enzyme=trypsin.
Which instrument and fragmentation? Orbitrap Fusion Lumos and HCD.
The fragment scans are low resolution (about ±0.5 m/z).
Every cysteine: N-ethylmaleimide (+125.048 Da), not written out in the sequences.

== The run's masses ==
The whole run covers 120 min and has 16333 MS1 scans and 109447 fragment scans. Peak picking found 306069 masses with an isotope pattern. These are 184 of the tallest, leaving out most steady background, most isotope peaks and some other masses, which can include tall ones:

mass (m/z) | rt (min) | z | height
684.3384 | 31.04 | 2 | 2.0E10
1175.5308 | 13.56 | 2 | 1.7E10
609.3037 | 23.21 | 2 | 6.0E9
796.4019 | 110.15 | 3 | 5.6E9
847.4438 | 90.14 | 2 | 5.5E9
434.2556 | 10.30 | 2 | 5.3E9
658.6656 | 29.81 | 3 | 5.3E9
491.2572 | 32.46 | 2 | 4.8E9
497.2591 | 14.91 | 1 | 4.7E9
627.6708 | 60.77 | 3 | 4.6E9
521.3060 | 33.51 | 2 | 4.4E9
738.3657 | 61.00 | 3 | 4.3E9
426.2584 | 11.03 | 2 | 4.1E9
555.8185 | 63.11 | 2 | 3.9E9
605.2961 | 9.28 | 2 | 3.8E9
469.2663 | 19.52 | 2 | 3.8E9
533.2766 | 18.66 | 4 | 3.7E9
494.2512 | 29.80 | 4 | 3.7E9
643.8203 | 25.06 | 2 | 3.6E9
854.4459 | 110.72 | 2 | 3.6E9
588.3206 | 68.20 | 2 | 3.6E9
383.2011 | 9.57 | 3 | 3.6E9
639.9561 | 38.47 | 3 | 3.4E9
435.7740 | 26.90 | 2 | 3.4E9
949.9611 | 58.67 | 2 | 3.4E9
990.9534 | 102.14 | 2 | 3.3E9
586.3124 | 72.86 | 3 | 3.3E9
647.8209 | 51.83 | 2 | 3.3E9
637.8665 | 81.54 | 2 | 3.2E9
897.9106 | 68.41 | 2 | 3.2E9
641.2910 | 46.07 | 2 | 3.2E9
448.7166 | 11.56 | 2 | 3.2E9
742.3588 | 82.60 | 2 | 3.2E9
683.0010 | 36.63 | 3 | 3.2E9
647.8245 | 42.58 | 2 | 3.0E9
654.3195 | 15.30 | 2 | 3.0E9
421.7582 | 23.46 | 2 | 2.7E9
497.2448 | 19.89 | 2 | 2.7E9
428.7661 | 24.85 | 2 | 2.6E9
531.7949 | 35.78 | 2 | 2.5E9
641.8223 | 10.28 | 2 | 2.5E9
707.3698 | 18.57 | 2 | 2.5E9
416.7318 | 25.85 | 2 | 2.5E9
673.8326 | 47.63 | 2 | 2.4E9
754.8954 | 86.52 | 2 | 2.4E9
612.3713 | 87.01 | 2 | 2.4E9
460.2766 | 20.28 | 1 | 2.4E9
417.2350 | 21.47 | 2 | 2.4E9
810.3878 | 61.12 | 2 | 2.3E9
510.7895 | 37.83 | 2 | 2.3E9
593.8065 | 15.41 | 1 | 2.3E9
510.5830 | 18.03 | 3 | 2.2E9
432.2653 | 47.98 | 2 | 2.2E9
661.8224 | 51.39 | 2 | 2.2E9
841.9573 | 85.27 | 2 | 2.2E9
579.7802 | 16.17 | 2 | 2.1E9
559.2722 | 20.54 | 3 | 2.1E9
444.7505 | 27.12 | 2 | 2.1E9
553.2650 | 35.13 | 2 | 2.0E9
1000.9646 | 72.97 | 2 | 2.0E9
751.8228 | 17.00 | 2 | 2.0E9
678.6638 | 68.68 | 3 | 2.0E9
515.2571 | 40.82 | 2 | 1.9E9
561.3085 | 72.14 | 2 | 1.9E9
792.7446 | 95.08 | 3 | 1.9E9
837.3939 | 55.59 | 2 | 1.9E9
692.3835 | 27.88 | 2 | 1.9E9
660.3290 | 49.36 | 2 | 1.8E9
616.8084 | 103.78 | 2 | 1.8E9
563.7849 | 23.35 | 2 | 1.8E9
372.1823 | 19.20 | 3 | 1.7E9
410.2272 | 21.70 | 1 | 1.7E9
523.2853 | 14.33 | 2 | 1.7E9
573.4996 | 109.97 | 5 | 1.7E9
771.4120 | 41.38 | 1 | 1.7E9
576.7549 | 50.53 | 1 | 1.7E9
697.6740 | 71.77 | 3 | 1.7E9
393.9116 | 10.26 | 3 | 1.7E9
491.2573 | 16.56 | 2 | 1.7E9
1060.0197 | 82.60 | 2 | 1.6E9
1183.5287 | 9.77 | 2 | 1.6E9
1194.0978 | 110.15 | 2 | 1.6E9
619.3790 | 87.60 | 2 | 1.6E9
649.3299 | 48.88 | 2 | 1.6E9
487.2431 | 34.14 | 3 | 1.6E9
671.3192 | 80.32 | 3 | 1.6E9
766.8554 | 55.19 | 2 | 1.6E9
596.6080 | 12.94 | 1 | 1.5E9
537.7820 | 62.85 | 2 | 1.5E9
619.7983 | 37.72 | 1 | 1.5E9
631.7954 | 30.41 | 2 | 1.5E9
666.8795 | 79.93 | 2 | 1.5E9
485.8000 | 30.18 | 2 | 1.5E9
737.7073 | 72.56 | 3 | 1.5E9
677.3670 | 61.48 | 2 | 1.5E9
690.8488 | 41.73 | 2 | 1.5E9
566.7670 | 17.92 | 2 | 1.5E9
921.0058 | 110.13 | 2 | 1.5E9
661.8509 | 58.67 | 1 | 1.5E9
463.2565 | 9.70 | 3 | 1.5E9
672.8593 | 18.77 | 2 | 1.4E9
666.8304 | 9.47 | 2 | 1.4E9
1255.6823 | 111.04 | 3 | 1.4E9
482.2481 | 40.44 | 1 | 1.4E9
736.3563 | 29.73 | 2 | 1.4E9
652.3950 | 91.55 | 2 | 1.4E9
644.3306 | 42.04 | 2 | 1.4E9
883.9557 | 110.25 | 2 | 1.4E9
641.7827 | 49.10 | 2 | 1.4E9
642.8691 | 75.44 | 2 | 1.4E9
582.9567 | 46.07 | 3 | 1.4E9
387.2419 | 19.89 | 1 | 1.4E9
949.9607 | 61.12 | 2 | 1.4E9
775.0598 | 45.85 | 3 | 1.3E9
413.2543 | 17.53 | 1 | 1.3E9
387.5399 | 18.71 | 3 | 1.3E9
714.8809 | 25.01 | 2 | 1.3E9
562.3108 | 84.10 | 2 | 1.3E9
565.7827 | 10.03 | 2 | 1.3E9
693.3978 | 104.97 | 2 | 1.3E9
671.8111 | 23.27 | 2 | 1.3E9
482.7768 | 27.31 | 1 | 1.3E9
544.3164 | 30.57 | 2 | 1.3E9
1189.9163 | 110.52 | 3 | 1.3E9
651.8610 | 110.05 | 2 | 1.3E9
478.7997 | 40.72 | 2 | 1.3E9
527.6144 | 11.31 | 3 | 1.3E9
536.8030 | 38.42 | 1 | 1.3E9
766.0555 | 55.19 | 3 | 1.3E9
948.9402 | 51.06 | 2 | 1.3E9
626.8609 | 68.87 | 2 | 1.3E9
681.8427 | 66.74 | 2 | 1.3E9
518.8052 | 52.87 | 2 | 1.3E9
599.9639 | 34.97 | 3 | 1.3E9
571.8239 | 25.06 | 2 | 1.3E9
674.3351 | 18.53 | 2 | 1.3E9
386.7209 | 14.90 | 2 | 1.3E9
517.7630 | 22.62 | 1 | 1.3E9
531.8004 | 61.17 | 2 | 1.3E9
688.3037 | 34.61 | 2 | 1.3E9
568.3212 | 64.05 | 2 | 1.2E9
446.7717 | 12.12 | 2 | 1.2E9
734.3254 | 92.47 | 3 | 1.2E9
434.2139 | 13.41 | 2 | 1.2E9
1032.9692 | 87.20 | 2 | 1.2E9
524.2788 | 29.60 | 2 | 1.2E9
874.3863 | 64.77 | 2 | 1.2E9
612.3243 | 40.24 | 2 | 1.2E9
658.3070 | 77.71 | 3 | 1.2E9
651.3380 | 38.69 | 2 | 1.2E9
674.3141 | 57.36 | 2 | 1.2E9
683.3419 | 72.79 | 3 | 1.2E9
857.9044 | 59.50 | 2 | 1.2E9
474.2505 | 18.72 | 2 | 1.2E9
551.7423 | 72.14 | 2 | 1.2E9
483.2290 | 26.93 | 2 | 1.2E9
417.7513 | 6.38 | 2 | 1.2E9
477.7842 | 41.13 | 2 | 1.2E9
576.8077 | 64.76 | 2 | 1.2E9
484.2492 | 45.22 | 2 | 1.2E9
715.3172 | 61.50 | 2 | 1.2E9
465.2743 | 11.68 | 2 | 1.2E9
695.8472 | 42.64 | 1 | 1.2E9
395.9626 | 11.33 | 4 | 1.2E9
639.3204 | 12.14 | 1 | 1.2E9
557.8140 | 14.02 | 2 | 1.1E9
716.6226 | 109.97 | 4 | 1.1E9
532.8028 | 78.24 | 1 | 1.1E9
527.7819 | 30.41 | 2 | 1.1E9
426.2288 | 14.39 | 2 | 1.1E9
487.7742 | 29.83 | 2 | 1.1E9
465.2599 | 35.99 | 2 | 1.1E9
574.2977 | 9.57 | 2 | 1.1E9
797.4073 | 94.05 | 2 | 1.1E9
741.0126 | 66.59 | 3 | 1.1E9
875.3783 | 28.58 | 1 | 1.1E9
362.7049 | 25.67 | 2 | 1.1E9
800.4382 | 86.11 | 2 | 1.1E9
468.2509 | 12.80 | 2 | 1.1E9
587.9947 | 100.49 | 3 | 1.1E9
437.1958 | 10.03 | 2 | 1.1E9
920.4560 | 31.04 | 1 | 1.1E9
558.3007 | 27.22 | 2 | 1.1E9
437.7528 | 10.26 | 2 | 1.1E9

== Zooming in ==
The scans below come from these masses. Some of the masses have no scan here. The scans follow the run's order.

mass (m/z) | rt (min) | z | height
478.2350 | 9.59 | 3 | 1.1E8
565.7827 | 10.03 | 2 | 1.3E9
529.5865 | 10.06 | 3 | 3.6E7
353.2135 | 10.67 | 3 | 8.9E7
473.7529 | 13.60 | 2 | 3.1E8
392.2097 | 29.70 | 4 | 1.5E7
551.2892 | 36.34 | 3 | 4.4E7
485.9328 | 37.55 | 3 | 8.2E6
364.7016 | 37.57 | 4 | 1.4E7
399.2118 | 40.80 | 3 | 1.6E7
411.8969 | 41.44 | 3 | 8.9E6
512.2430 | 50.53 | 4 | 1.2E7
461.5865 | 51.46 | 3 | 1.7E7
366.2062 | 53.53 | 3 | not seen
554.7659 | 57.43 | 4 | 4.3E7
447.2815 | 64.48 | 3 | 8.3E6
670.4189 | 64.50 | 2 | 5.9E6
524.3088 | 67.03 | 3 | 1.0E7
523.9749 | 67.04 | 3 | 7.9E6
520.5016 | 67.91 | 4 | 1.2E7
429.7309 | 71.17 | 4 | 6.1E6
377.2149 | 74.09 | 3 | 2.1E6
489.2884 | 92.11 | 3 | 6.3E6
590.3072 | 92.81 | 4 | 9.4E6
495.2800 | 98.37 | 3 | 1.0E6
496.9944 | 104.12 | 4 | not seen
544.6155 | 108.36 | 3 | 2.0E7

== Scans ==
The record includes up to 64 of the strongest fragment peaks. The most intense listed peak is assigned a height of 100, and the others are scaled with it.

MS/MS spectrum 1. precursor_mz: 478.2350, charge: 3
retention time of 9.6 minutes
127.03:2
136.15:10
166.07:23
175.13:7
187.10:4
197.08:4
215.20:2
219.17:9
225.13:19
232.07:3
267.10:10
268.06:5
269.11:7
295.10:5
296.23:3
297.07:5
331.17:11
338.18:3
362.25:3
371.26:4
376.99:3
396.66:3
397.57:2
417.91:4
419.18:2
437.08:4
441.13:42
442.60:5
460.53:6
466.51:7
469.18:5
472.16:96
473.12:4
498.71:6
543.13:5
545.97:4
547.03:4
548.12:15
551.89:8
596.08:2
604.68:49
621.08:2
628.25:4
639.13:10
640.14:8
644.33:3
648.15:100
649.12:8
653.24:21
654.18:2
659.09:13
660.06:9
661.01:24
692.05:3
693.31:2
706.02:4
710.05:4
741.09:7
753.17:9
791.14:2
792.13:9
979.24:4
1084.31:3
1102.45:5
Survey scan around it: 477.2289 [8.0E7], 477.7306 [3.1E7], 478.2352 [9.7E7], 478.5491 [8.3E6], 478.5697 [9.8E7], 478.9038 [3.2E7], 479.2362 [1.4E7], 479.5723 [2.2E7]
Match: HSLVDSAYNDRR
Certainty: high
Ions assigned: 175.13 is y1, 331.17 is y2, 166.07 is y2 2+, 441.13 is y7 2+, 498.71 is y8 2+, 548.12 is y9 2+, 604.68 is y10 2+, 648.15 is y11 2+, 225.13 is b2, 338.18 is b3, 219.17 is b4 2+, 639.13 is b6, 1102.45 is b10, 551.89 is b10 2+, 419.18 is b4-H2O, 197.08 is a2, 472.16 is precursor-H2O 3+, 136.15 is imm. Y

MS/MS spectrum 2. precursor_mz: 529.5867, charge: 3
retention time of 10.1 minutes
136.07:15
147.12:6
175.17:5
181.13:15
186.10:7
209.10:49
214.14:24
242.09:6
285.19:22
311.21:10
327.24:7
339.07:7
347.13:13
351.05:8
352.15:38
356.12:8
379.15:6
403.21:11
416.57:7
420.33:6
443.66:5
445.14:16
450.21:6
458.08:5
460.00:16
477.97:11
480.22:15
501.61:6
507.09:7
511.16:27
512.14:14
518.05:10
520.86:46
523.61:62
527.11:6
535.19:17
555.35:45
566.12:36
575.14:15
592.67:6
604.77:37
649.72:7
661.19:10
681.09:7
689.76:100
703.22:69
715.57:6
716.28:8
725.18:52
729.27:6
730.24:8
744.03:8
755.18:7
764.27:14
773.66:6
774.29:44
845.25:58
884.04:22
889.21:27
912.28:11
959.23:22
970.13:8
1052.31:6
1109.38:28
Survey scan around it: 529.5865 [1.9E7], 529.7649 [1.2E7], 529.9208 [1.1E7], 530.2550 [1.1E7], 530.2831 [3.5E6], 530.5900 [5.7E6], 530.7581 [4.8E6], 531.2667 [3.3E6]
Match: HAGLVGYGEHYNNR
Certainty: high
Ions assigned: 175.17 is y1, 403.21 is y3, 566.12 is y4, 703.22 is y5, 352.15 is y5 2+, 416.57 is y6 2+, 889.21 is y7, 445.14 is y7 2+, 1052.31 is y8, 1109.38 is y9, 555.35 is y9 2+, 604.77 is y10 2+, 661.19 is y11 2+, 689.76 is y12 2+, 725.18 is y13 2+, 209.10 is b2, 379.15 is b4, 535.19 is b6, 755.18 is b8, 511.16 is b10 2+, 592.67 is b11 2+, 649.72 is b12 2+, 716.28 is y13-H2O 2+, 351.05 is a4, 450.21 is a5, 181.13 is a2 or b4-H2O 2+, 477.97 is b5 or y13-H2O 3+, 523.61 is precursor-H2O 3+, 136.07 is imm. Y

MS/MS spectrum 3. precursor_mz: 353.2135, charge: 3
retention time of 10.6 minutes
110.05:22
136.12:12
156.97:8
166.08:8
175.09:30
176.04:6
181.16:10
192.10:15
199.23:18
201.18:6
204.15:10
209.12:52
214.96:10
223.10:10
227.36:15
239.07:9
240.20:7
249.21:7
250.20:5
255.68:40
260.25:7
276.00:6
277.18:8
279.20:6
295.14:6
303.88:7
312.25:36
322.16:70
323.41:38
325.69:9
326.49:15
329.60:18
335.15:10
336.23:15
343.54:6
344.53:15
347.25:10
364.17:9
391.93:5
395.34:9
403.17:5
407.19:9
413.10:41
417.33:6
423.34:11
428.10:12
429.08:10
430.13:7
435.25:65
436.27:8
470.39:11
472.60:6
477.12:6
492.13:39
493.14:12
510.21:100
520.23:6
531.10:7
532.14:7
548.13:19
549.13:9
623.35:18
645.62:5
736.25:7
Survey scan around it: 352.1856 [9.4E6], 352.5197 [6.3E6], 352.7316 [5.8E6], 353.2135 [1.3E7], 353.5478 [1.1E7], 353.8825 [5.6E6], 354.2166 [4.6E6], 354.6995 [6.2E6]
Match: AHLILPTHR
Certainty: high
Ions assigned: 175.09 is y1, 413.10 is y3, 510.21 is y4, 255.68 is y4 2+, 623.35 is y5, 209.12 is b2, 322.16 is b3, 435.25 is b4, 323.41 is b6 2+, 181.16 is a2, 312.25 is y2 or y5 2+, 347.25 is precursor-H2O 3+, 110.05 is imm. H, 436.27 is b4 13C

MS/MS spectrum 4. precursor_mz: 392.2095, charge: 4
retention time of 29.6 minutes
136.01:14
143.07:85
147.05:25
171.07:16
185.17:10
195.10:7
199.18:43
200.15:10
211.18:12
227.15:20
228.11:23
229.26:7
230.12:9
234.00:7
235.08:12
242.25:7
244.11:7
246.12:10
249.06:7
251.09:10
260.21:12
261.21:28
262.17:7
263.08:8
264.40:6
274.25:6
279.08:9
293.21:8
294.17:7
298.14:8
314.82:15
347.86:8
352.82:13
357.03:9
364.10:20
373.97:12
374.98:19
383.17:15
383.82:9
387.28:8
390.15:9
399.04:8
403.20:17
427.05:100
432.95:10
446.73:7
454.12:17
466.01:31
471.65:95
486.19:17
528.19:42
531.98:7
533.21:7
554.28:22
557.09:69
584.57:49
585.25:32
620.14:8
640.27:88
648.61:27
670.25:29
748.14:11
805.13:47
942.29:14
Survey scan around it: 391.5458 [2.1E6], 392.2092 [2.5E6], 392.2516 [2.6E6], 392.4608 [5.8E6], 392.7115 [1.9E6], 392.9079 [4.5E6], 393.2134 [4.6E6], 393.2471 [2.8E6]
Match: GIVQIIHGYGEHSR
Certainty: high
Ions assigned: 399.04 is y3, 528.19 is y4, 585.25 is y5, 293.21 is y5 2+, 748.14 is y6, 805.13 is y7, 403.20 is y7 2+, 942.29 is y8, 471.65 is y8 2+, 432.95 is y11 3+, 466.01 is y12 3+, 171.07 is b2, 244.11 is y2-H2O, 143.07 is a2, 242.25 is a3, 584.57 is b11 2+ or y10 2+, 136.01 is imm. Y

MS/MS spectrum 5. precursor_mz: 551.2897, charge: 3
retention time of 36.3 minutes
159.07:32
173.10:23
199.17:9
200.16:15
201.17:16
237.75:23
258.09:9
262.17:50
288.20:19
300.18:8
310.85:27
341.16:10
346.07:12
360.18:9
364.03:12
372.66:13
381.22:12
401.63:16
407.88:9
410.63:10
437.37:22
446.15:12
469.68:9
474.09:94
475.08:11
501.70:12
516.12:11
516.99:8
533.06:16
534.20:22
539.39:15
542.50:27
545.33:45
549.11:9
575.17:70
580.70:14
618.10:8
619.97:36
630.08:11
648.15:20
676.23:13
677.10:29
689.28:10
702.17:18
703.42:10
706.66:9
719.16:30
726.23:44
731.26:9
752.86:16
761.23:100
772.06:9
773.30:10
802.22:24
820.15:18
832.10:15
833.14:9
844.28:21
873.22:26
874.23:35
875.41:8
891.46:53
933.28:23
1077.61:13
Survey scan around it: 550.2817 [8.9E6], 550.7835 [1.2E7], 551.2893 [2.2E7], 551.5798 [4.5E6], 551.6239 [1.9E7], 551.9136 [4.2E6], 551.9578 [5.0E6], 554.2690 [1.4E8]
Match: LLHGQVATAWTPDSR
Certainty: high
Ions assigned: 262.17 is y2, 474.09 is y4, 237.75 is y4 2+, 575.17 is y5, 288.20 is y5 2+, 761.23 is y6, 381.22 is y6 2+, 832.10 is y7, 933.28 is y8, 364.03 is b3, 549.11 is b5, 648.15 is b6, 719.16 is b7, 410.63 is b8 2+, 891.46 is b9, 446.15 is b9 2+, 1077.61 is b10, 539.39 is b10 2+, 346.07 is b3-H2O, 437.37 is b9-H2O 2+, 545.33 is precursor-H2O 3+, 159.07 is imm. W, 475.08 is y4 13C, 833.14 is y7 13C

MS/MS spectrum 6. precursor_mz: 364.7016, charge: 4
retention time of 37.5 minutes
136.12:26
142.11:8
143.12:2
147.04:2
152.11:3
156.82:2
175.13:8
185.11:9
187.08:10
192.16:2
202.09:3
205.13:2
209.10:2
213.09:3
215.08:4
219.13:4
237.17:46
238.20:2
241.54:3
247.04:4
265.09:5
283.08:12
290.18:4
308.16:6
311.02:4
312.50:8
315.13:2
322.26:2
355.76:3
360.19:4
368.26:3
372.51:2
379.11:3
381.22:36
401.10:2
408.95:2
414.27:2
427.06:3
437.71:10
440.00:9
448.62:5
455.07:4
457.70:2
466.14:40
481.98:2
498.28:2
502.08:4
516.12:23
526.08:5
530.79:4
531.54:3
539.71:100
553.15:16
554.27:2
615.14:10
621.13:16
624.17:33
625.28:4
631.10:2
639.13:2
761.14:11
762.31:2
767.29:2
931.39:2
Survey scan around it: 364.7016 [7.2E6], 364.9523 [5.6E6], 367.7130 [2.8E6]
Match: LTYFGLHALQHR
Certainty: high
Ions assigned: 175.13 is y1, 440.00 is y3, 553.15 is y4, 624.17 is y5, 312.50 is y5 2+, 761.14 is y6, 381.22 is y6 2+, 437.71 is y7 2+, 931.39 is y8, 466.14 is y8 2+, 539.71 is y9 2+, 621.13 is y10 2+, 215.08 is b2, 187.08 is a2, 136.12 is imm. Y, 554.27 is y4 13C, 625.28 is y5 13C, 762.31 is y6 13C

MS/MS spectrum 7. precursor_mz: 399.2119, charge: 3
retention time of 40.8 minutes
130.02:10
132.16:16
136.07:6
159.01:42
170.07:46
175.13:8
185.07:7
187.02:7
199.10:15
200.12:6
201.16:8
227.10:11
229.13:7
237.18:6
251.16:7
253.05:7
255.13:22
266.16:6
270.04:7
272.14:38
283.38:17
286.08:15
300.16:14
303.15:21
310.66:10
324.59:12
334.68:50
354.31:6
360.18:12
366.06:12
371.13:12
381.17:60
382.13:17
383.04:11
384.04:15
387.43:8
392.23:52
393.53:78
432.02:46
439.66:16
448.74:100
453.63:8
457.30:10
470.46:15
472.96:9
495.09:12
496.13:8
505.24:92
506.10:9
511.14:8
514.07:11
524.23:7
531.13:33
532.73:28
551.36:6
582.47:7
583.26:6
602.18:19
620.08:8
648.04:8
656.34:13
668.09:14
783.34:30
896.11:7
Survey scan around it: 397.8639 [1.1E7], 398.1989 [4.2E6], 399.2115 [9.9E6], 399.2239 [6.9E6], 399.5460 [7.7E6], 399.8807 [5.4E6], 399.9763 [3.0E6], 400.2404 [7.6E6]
Match: WILDHVEGAR
Certainty: high
Ions assigned: 175.13 is y1, 303.15 is y3, 432.02 is y4, 531.13 is y5, 266.16 is y5 2+, 668.09 is y6, 334.68 is y6 2+, 783.34 is y7, 392.23 is y7 2+, 448.74 is y8 2+, 505.24 is y9 2+, 300.16 is b2, 229.13 is y2-NH3, 286.08 is y3-NH3, 272.14 is a2, 159.01 is imm. W

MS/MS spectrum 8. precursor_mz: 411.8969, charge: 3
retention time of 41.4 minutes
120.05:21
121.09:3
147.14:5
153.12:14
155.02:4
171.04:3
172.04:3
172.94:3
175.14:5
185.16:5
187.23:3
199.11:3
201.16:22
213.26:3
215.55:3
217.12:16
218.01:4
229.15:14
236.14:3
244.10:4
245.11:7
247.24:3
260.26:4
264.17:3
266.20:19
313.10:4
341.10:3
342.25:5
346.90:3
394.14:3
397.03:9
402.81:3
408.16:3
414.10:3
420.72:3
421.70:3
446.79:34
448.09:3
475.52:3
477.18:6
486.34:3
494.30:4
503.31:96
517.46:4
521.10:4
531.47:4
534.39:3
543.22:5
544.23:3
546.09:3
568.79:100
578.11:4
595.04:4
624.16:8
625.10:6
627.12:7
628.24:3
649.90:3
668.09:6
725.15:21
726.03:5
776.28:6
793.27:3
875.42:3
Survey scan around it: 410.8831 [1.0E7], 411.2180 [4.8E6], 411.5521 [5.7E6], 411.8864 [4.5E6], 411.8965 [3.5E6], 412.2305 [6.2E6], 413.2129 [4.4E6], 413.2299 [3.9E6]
Match: PMIVFDTVRR
Certainty: high
Ions assigned: 175.14 is y1, 531.47 is y4, 266.20 is y4 2+, 397.03 is y6 2+, 446.79 is y7 2+, 503.31 is y8 2+, 568.79 is y9 2+, 229.15 is b2, 342.25 is b3, 201.16 is a2, 120.05 is imm. F

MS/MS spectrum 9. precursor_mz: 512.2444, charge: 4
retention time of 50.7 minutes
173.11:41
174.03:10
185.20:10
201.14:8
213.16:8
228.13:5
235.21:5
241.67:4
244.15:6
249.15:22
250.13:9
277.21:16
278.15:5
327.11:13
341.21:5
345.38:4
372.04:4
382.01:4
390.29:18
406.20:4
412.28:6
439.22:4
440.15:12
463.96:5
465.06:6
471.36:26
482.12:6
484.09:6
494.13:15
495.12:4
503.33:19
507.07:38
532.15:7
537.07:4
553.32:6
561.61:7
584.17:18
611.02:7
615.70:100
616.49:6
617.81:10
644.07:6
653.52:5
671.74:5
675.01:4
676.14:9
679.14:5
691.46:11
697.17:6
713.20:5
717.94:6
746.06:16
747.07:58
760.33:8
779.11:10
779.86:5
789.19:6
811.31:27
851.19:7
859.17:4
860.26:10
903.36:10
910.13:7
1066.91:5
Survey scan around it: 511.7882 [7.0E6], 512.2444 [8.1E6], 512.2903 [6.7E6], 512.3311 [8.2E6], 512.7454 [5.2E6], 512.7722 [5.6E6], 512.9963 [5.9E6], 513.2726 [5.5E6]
Match: SLYYHFYEYPAEHAVR isolated at M+1
Certainty: high
Ions assigned: 345.38 is y3, 241.67 is y4 2+, 390.29 is y7 2+, 617.81 is y10 2+, 691.46 is y11 2+, 760.33 is y12 2+, 507.07 is y12 3+, 615.70 is y14 3+, 201.14 is b2, 811.31 is b6, 717.94 is b11 2+, 327.11 is y3-H2O, 173.11 is a2

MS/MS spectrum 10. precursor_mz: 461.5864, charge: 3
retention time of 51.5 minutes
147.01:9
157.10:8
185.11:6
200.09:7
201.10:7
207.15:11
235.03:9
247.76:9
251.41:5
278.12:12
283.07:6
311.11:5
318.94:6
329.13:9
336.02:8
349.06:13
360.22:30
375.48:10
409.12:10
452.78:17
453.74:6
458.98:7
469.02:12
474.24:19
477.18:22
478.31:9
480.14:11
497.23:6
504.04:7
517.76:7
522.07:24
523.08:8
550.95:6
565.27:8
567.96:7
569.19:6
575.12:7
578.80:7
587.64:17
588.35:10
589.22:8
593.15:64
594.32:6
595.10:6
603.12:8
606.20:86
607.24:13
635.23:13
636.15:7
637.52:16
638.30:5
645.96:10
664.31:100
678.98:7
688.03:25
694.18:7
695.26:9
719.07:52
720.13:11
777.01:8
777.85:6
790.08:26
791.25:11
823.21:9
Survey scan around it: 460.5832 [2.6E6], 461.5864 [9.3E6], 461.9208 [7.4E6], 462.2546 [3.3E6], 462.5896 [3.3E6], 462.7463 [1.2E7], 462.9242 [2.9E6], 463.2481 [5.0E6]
Match: IHGTLAALEQAMK
Certainty: high
Ions assigned: 147.01 is y1, 278.12 is y2, 349.06 is y3, 477.18 is y4, 606.20 is y5, 719.07 is y6, 360.22 is y6 2+, 635.23 is y12 2+, 409.12 is b4, 522.07 is b5, 593.15 is b6, 664.31 is b7, 517.76 is b10 2+, 478.31 is y4 13C, 523.08 is b5 13C, 594.32 is b6 13C, 607.24 is y5 13C, 720.13 is y6 13C

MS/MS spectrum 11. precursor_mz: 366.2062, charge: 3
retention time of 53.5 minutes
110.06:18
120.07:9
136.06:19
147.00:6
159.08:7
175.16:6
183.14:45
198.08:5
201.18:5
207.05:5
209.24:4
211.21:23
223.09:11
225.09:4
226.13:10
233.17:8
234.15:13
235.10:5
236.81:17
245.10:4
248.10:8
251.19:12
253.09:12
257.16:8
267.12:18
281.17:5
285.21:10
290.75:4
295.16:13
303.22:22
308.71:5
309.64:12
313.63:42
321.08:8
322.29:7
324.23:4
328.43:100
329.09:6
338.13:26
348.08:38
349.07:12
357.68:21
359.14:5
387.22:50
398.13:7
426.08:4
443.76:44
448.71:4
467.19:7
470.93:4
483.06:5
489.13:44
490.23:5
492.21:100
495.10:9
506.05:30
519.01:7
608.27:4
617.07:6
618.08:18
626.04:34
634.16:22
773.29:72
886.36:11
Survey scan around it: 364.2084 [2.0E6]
Match: LPIFHWGAR
Certainty: high
Ions assigned: 175.16 is y1, 303.22 is y3, 489.13 is y4, 245.10 is y4 2+, 626.04 is y5, 313.63 is y5 2+, 773.29 is y6, 387.22 is y6 2+, 886.36 is y7, 443.76 is y7 2+, 492.21 is y8 2+, 328.43 is y8 3+, 211.21 is b2, 324.23 is b3, 608.27 is b5, 426.08 is b7 2+, 285.21 is y3-H2O, 183.14 is a2, 110.06 is imm. H, 120.07 is imm. F, 159.08 is imm. W, 490.23 is y4 13C

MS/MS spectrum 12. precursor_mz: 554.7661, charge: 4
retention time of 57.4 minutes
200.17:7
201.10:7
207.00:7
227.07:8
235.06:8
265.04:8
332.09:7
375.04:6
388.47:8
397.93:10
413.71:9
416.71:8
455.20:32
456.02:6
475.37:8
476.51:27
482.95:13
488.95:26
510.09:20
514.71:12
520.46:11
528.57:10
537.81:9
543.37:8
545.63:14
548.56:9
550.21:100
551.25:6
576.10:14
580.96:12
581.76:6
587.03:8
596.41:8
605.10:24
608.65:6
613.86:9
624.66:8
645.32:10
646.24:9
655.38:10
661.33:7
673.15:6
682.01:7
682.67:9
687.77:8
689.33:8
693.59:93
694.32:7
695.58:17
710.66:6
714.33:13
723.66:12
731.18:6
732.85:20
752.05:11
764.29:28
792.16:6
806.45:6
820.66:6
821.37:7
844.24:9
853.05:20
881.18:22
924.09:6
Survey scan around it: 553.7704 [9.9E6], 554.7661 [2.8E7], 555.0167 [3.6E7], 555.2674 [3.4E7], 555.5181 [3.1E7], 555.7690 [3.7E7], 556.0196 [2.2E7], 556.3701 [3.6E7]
Match: HPEIVLHLDHGDTFETCK
Certainty: high
Ions assigned: 375.04 is y2, 605.10 is y4, 752.05 is y5, 853.05 is y6, 695.58 is y11 2+, 764.29 is y12 2+, 820.66 is y13 2+, 693.59 is y17 3+, 235.06 is b2, 576.10 is b5, 689.33 is b6, 413.71 is b7 2+, 596.41 is b10 2+, 397.93 is b10 3+, 624.66 is b11 2+, 682.67 is b12 2+, 455.20 is b12 3+, 732.85 is b13 2+, 488.95 is b13 3+, 806.45 is b14 2+, 723.66 is b13-H2O 2+, 207.00 is a2, 550.21 is precursor-H2O 4+

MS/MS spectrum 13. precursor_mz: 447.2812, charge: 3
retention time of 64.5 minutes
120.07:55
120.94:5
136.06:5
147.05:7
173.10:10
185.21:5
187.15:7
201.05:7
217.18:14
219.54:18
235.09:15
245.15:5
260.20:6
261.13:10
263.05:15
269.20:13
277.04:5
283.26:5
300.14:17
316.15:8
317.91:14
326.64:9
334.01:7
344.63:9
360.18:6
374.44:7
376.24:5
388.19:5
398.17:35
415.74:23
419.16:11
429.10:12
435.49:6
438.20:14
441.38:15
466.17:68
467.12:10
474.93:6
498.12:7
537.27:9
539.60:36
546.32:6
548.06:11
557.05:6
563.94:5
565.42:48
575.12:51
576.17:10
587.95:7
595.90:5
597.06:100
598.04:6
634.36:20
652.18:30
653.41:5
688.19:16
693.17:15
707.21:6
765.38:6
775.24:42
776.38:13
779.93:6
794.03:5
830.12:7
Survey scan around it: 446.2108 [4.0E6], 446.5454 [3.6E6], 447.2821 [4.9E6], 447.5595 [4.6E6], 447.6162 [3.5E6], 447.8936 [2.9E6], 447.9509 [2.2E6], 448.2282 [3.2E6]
Match: LRPVVSIESVIK
Certainty: high
Ions assigned: 147.05 is y1, 575.12 is y5, 688.19 is y6, 344.63 is y6 2+, 775.24 is y7, 388.19 is y7 2+, 466.17 is b4, 652.18 is b6, 326.64 is b6 2+, 765.38 is b7, 597.06 is b11 2+, 557.05 is y5-H2O, 438.20 is y8 2+ or a4, 441.38 is precursor-H2O 3+, 467.12 is b4 13C, 576.17 is y5 13C, 776.38 is y7 13C

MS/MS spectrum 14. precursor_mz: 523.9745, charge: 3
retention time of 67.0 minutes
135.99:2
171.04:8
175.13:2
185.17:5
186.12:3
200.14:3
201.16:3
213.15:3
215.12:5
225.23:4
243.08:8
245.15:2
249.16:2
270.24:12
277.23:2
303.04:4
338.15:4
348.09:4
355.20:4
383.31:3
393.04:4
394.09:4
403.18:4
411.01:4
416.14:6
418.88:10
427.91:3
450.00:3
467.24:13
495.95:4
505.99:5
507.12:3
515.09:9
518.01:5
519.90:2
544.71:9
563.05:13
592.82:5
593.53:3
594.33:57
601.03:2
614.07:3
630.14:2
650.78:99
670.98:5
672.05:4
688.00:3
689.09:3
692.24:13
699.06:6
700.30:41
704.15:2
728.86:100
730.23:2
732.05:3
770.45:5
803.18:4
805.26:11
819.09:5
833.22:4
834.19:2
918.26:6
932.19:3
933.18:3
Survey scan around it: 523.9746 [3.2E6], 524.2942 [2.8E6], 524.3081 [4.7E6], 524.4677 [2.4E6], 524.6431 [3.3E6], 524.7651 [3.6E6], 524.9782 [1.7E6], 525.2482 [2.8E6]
Match: LGVIVRPIESSPFR
Certainty: high
Ions assigned: 418.88 is y3, 505.99 is y4, 932.19 is y8, 544.71 is y9 2+, 594.33 is y10 2+, 650.78 is y11 2+, 700.30 is y12 2+, 728.86 is y13 2+, 171.04 is b2, 270.24 is b3, 704.15 is y6-H2O, 467.24 is y12 3+ or y8 2+

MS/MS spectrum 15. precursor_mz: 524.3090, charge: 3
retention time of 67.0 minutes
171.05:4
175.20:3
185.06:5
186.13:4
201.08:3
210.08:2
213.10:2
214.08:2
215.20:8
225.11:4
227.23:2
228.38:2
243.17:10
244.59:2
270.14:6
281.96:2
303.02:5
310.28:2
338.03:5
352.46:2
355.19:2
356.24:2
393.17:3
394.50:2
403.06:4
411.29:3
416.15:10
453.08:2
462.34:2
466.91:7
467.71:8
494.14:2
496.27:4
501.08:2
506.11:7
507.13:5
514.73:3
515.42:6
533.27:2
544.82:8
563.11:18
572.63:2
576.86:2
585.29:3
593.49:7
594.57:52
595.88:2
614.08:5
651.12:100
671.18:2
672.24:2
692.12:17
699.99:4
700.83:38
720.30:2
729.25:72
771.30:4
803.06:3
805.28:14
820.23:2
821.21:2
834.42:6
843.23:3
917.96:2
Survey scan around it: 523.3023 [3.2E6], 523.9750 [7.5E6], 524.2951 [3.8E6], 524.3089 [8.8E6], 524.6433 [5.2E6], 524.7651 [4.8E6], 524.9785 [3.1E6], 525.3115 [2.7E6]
Match: LGVIVRPIESSPFR isolated at M+1
Certainty: high
Ions assigned: 175.20 is y1, 506.11 is y4, 544.82 is y9 2+, 594.57 is y10 2+, 651.12 is y11 2+, 700.83 is y12 2+, 729.25 is y13 2+, 171.05 is b2, 270.14 is b3, 416.15 is b8-H2O 2+ or b8-NH3 2+

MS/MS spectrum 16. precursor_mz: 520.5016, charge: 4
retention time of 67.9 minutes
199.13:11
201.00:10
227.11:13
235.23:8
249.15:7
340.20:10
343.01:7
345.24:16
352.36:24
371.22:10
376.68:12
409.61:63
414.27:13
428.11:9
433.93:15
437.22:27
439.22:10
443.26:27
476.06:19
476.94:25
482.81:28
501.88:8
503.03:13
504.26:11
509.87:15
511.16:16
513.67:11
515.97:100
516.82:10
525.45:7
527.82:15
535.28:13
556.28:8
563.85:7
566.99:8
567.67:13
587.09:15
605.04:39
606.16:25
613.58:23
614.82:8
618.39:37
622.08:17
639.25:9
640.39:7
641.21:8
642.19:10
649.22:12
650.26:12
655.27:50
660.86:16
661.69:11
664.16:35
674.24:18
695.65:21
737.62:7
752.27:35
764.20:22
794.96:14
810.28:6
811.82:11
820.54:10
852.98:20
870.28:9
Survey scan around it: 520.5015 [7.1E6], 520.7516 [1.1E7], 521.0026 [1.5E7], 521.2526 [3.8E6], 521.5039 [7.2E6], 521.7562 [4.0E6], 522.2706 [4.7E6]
Against scan 12, this peptide measures about 137.06 Da lighter. Recurring here: that scan's y4, y5, y11 2+ and y12 2+. Moved by the same mass, divided by the ion's charge: that scan's b5 to 439.22 (b4 here), b7 2+ to 345.24 (b6 2+ here), b10 2+ to 527.82 (b9 2+ here), b11 2+ to 556.28 (b10 2+ here), b12 3+ to 409.61 (b11 3+ here).
Match: PEIVLHLDHGDTFETCK
Certainty: high
Ions assigned: 476.06 is y3, 605.04 is y4, 752.27 is y5, 376.68 is y5 2+, 639.25 is y10 2+, 695.65 is y11 2+, 764.20 is y12 2+, 870.28 is y14 2+, 618.39 is y15 3+, 227.11 is b2, 340.20 is b3, 439.22 is b4, 345.24 is b6 2+, 527.82 is b9 2+, 556.28 is b10 2+, 613.58 is b11 2+, 409.61 is b11 3+, 664.16 is b12 2+, 737.62 is b13 2+, 587.09 is y4-H2O, 655.27 is b12-H2O 2+ or y16-H2O 3+, 852.98 is b15 2+ or y6, 515.97 is precursor-H2O 4+

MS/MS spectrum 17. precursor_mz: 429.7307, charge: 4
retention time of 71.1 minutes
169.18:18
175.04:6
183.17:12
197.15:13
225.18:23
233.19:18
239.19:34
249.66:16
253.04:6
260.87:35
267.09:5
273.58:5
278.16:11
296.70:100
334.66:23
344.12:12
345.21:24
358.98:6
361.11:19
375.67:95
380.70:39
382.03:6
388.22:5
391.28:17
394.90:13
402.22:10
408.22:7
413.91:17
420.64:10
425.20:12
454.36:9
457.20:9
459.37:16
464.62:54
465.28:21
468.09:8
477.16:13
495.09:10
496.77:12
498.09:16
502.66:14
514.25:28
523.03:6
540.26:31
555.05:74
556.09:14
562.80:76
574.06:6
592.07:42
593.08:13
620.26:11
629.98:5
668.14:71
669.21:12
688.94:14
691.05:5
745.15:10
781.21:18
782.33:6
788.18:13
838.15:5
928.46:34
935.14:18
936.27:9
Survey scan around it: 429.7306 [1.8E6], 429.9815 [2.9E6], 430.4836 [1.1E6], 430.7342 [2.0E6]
Match: PLEHDPVFILGHWR
Certainty: high
Ions assigned: 175.04 is y1, 361.11 is y2, 498.09 is y3, 249.66 is y3 2+, 555.05 is y4, 278.16 is y4 2+, 668.14 is y5, 334.66 is y5 2+, 781.21 is y6, 391.28 is y6 2+, 928.46 is y7, 464.62 is y7 2+, 514.25 is y8 2+, 562.80 is y9 2+, 375.67 is y9 3+, 620.26 is y10 2+, 688.94 is y11 2+, 502.66 is y12 3+, 540.26 is y13 3+, 477.16 is b4, 239.19 is b4 2+, 592.07 is b5, 296.70 is b5 2+, 345.21 is b6 2+, 788.18 is b7, 468.09 is b8 2+, 574.06 is b5-H2O, 425.20 is precursor-H2O 4+, 556.09 is y4 13C, 593.08 is b5 13C, 669.21 is y5 13C, 782.33 is y6 13C

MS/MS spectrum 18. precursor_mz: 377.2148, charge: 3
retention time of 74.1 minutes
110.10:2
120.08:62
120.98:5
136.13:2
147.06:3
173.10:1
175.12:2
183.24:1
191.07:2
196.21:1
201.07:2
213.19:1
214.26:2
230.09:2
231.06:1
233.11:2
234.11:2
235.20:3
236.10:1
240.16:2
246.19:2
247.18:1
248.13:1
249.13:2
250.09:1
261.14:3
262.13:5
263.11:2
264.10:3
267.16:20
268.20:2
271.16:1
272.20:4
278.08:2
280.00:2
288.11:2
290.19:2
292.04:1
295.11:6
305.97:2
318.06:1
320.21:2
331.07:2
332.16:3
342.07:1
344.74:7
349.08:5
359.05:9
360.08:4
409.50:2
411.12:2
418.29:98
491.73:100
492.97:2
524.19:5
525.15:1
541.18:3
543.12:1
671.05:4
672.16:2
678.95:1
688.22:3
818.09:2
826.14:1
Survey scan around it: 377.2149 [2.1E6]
Match: FFFFIRPR
Certainty: high
Ions assigned: 175.12 is y1, 272.20 is y2, 541.18 is y4, 688.22 is y5, 344.74 is y5 2+, 418.29 is y6 2+, 491.73 is y7 2+, 267.16 is a2, 120.08 is imm. F

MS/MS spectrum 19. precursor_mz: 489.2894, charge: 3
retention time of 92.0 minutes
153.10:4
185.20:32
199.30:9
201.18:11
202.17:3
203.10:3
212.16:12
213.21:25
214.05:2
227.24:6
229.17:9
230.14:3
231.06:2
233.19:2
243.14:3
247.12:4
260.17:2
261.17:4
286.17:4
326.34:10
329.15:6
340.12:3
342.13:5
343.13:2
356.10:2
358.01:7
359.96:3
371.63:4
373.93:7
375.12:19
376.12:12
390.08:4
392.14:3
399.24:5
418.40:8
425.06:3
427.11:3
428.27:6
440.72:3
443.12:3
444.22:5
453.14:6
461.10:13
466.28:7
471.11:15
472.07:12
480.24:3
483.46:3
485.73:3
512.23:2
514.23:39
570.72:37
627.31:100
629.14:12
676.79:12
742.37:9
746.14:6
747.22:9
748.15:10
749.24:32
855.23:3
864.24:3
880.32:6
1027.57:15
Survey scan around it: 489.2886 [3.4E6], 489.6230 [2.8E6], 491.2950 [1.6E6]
Match: LVLLGDILYHGPR
Certainty: high
Ions assigned: 329.15 is y3, 466.28 is y4, 742.37 is y6, 428.27 is y7 2+, 485.73 is y8 2+, 1027.57 is y9, 514.23 is y9 2+, 570.72 is y10 2+, 627.31 is y11 2+, 676.79 is y12 2+, 213.21 is b2, 326.34 is b3, 185.20 is a2

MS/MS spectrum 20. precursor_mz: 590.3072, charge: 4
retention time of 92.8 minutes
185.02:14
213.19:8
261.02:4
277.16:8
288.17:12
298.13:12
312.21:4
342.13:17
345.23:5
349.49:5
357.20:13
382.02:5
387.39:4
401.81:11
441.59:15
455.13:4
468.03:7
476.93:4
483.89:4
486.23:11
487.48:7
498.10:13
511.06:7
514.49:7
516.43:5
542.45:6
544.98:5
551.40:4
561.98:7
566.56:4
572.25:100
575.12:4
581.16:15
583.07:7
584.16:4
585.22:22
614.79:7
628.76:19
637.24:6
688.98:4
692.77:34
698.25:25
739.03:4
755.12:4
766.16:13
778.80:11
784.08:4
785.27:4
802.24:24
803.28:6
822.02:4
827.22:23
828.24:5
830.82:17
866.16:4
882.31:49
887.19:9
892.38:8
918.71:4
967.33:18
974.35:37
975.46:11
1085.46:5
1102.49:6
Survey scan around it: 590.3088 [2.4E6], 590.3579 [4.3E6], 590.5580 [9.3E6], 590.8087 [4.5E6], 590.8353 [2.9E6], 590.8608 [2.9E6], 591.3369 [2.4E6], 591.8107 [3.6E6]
Match: SHHNVGGLPEDLQFELVEPLK
Certainty: high
Ions assigned: 357.20 is y3, 486.23 is y4, 585.22 is y5, 698.25 is y6, 827.22 is y7, 974.35 is y8, 1102.49 is y9, 778.80 is y13 2+, 892.38 is y16 2+, 575.12 is b5, 288.17 is b5 2+, 802.24 is b8, 401.81 is b8 2+, 572.25 is b11 2+, 628.76 is b12 2+, 692.77 is b13 2+, 766.16 is b14 2+, 830.82 is b15 2+, 887.19 is b16 2+, 1085.46 is y9-NH3, 882.31 is b9-NH3, 803.28 is b8 13C, 828.24 is y7 13C, 975.46 is y8 13C

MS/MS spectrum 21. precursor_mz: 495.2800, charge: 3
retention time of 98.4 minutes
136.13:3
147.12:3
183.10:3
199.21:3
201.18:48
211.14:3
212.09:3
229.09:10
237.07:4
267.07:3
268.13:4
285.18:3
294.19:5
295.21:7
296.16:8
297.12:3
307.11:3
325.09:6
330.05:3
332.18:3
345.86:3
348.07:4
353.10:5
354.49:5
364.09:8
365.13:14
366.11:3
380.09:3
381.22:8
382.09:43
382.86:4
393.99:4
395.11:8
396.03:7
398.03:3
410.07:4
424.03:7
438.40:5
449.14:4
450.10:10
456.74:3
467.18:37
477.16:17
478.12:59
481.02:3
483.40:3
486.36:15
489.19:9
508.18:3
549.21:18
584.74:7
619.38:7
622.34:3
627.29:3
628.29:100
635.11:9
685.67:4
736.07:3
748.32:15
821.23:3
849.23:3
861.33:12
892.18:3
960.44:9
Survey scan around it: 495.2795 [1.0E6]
Match: DLSAHVILNNLFK
Certainty: high
Ions assigned: 147.12 is y1, 294.19 is y2, 635.11 is y5, 748.32 is y6, 861.33 is y7, 960.44 is y8, 549.21 is y9 2+, 584.74 is y10 2+, 628.29 is y11 2+, 229.09 is b2, 849.23 is b8, 201.18 is a2, 489.19 is precursor-H2O 3+

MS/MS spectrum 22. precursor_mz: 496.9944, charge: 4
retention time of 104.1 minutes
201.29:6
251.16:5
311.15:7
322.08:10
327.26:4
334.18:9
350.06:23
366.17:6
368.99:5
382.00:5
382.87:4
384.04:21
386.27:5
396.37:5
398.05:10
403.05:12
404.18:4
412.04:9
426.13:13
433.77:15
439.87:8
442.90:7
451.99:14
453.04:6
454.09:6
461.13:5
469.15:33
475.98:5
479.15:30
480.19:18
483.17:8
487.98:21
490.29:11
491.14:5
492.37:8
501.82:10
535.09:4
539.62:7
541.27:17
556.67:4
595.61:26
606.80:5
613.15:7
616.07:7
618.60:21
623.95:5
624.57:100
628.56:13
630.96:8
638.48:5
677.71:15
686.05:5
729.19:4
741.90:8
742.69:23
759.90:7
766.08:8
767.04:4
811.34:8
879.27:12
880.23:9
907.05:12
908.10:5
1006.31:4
Match: LSYHLDLHVFEEVCR
Certainty: high
Ions assigned: 403.05 is y2, 501.82 is y3, 630.96 is y4, 907.05 is y6, 454.09 is y6 2+, 1006.31 is y7, 628.56 is y9 2+, 686.05 is y10 2+, 811.34 is y12 2+, 541.27 is y12 3+, 595.61 is y13 3+, 624.57 is y14 3+, 729.19 is b6, 490.29 is b8 2+, 539.62 is b9 2+, 742.69 is y11 2+ or b12 2+, 404.18 is y2 13C, 908.10 is y6 13C

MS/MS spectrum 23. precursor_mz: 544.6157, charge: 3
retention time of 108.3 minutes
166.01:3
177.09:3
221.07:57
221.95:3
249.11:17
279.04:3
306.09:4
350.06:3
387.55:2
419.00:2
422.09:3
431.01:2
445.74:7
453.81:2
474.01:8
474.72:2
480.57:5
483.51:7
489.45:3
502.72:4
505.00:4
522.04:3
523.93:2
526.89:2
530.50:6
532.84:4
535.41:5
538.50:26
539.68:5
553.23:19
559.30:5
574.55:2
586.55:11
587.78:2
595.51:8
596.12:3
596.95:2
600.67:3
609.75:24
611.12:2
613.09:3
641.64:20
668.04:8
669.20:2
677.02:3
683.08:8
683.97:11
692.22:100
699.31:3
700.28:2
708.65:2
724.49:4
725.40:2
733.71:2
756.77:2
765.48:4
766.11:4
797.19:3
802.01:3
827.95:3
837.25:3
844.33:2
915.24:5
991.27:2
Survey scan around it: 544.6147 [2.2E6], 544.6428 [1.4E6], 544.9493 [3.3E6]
Match: TFTGFLQHLGHNLF
Certainty: high
Ions assigned: 166.01 is y1, 279.04 is y2, 641.64 is y11 2+, 692.22 is y12 2+, 766.11 is y13 2+, 249.11 is b2, 350.06 is b3, 221.07 is a2

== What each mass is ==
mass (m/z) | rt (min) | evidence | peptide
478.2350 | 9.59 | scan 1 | HSLVDSAYNDRR
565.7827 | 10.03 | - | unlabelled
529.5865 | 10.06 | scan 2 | HAGLVGYGEHYNNR
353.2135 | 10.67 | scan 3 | AHLILPTHR
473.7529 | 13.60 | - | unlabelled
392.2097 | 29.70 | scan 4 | GIVQIIHGYGEHSR
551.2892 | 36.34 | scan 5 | LLHGQVATAWTPDSR
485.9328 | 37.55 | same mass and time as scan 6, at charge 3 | LTYFGLHALQHR
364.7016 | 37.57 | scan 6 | LTYFGLHALQHR
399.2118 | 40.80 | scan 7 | WILDHVEGAR
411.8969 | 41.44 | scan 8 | PMIVFDTVRR
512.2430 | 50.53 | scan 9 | SLYYHFYEYPAEHAVR isolated at M+1
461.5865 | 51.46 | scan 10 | IHGTLAALEQAMK
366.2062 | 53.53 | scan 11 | LPIFHWGAR
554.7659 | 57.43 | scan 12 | HPEIVLHLDHGDTFETCK
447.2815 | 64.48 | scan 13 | LRPVVSIESVIK
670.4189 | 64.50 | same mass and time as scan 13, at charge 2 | LRPVVSIESVIK
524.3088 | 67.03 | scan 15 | LGVIVRPIESSPFR isolated at M+1
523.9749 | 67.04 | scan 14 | LGVIVRPIESSPFR
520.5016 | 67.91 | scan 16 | PEIVLHLDHGDTFETCK
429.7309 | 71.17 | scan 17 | PLEHDPVFILGHWR
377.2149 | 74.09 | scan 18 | FFFFIRPR
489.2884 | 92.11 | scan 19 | LVLLGDILYHGPR
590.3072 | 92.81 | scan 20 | SHHNVGGLPEDLQFELVEPLK
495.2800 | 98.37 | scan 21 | DLSAHVILNNLFK
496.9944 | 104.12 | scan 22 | LSYHLDLHVFEEVCR
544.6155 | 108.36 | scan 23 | TFTGFLQHLGHNLF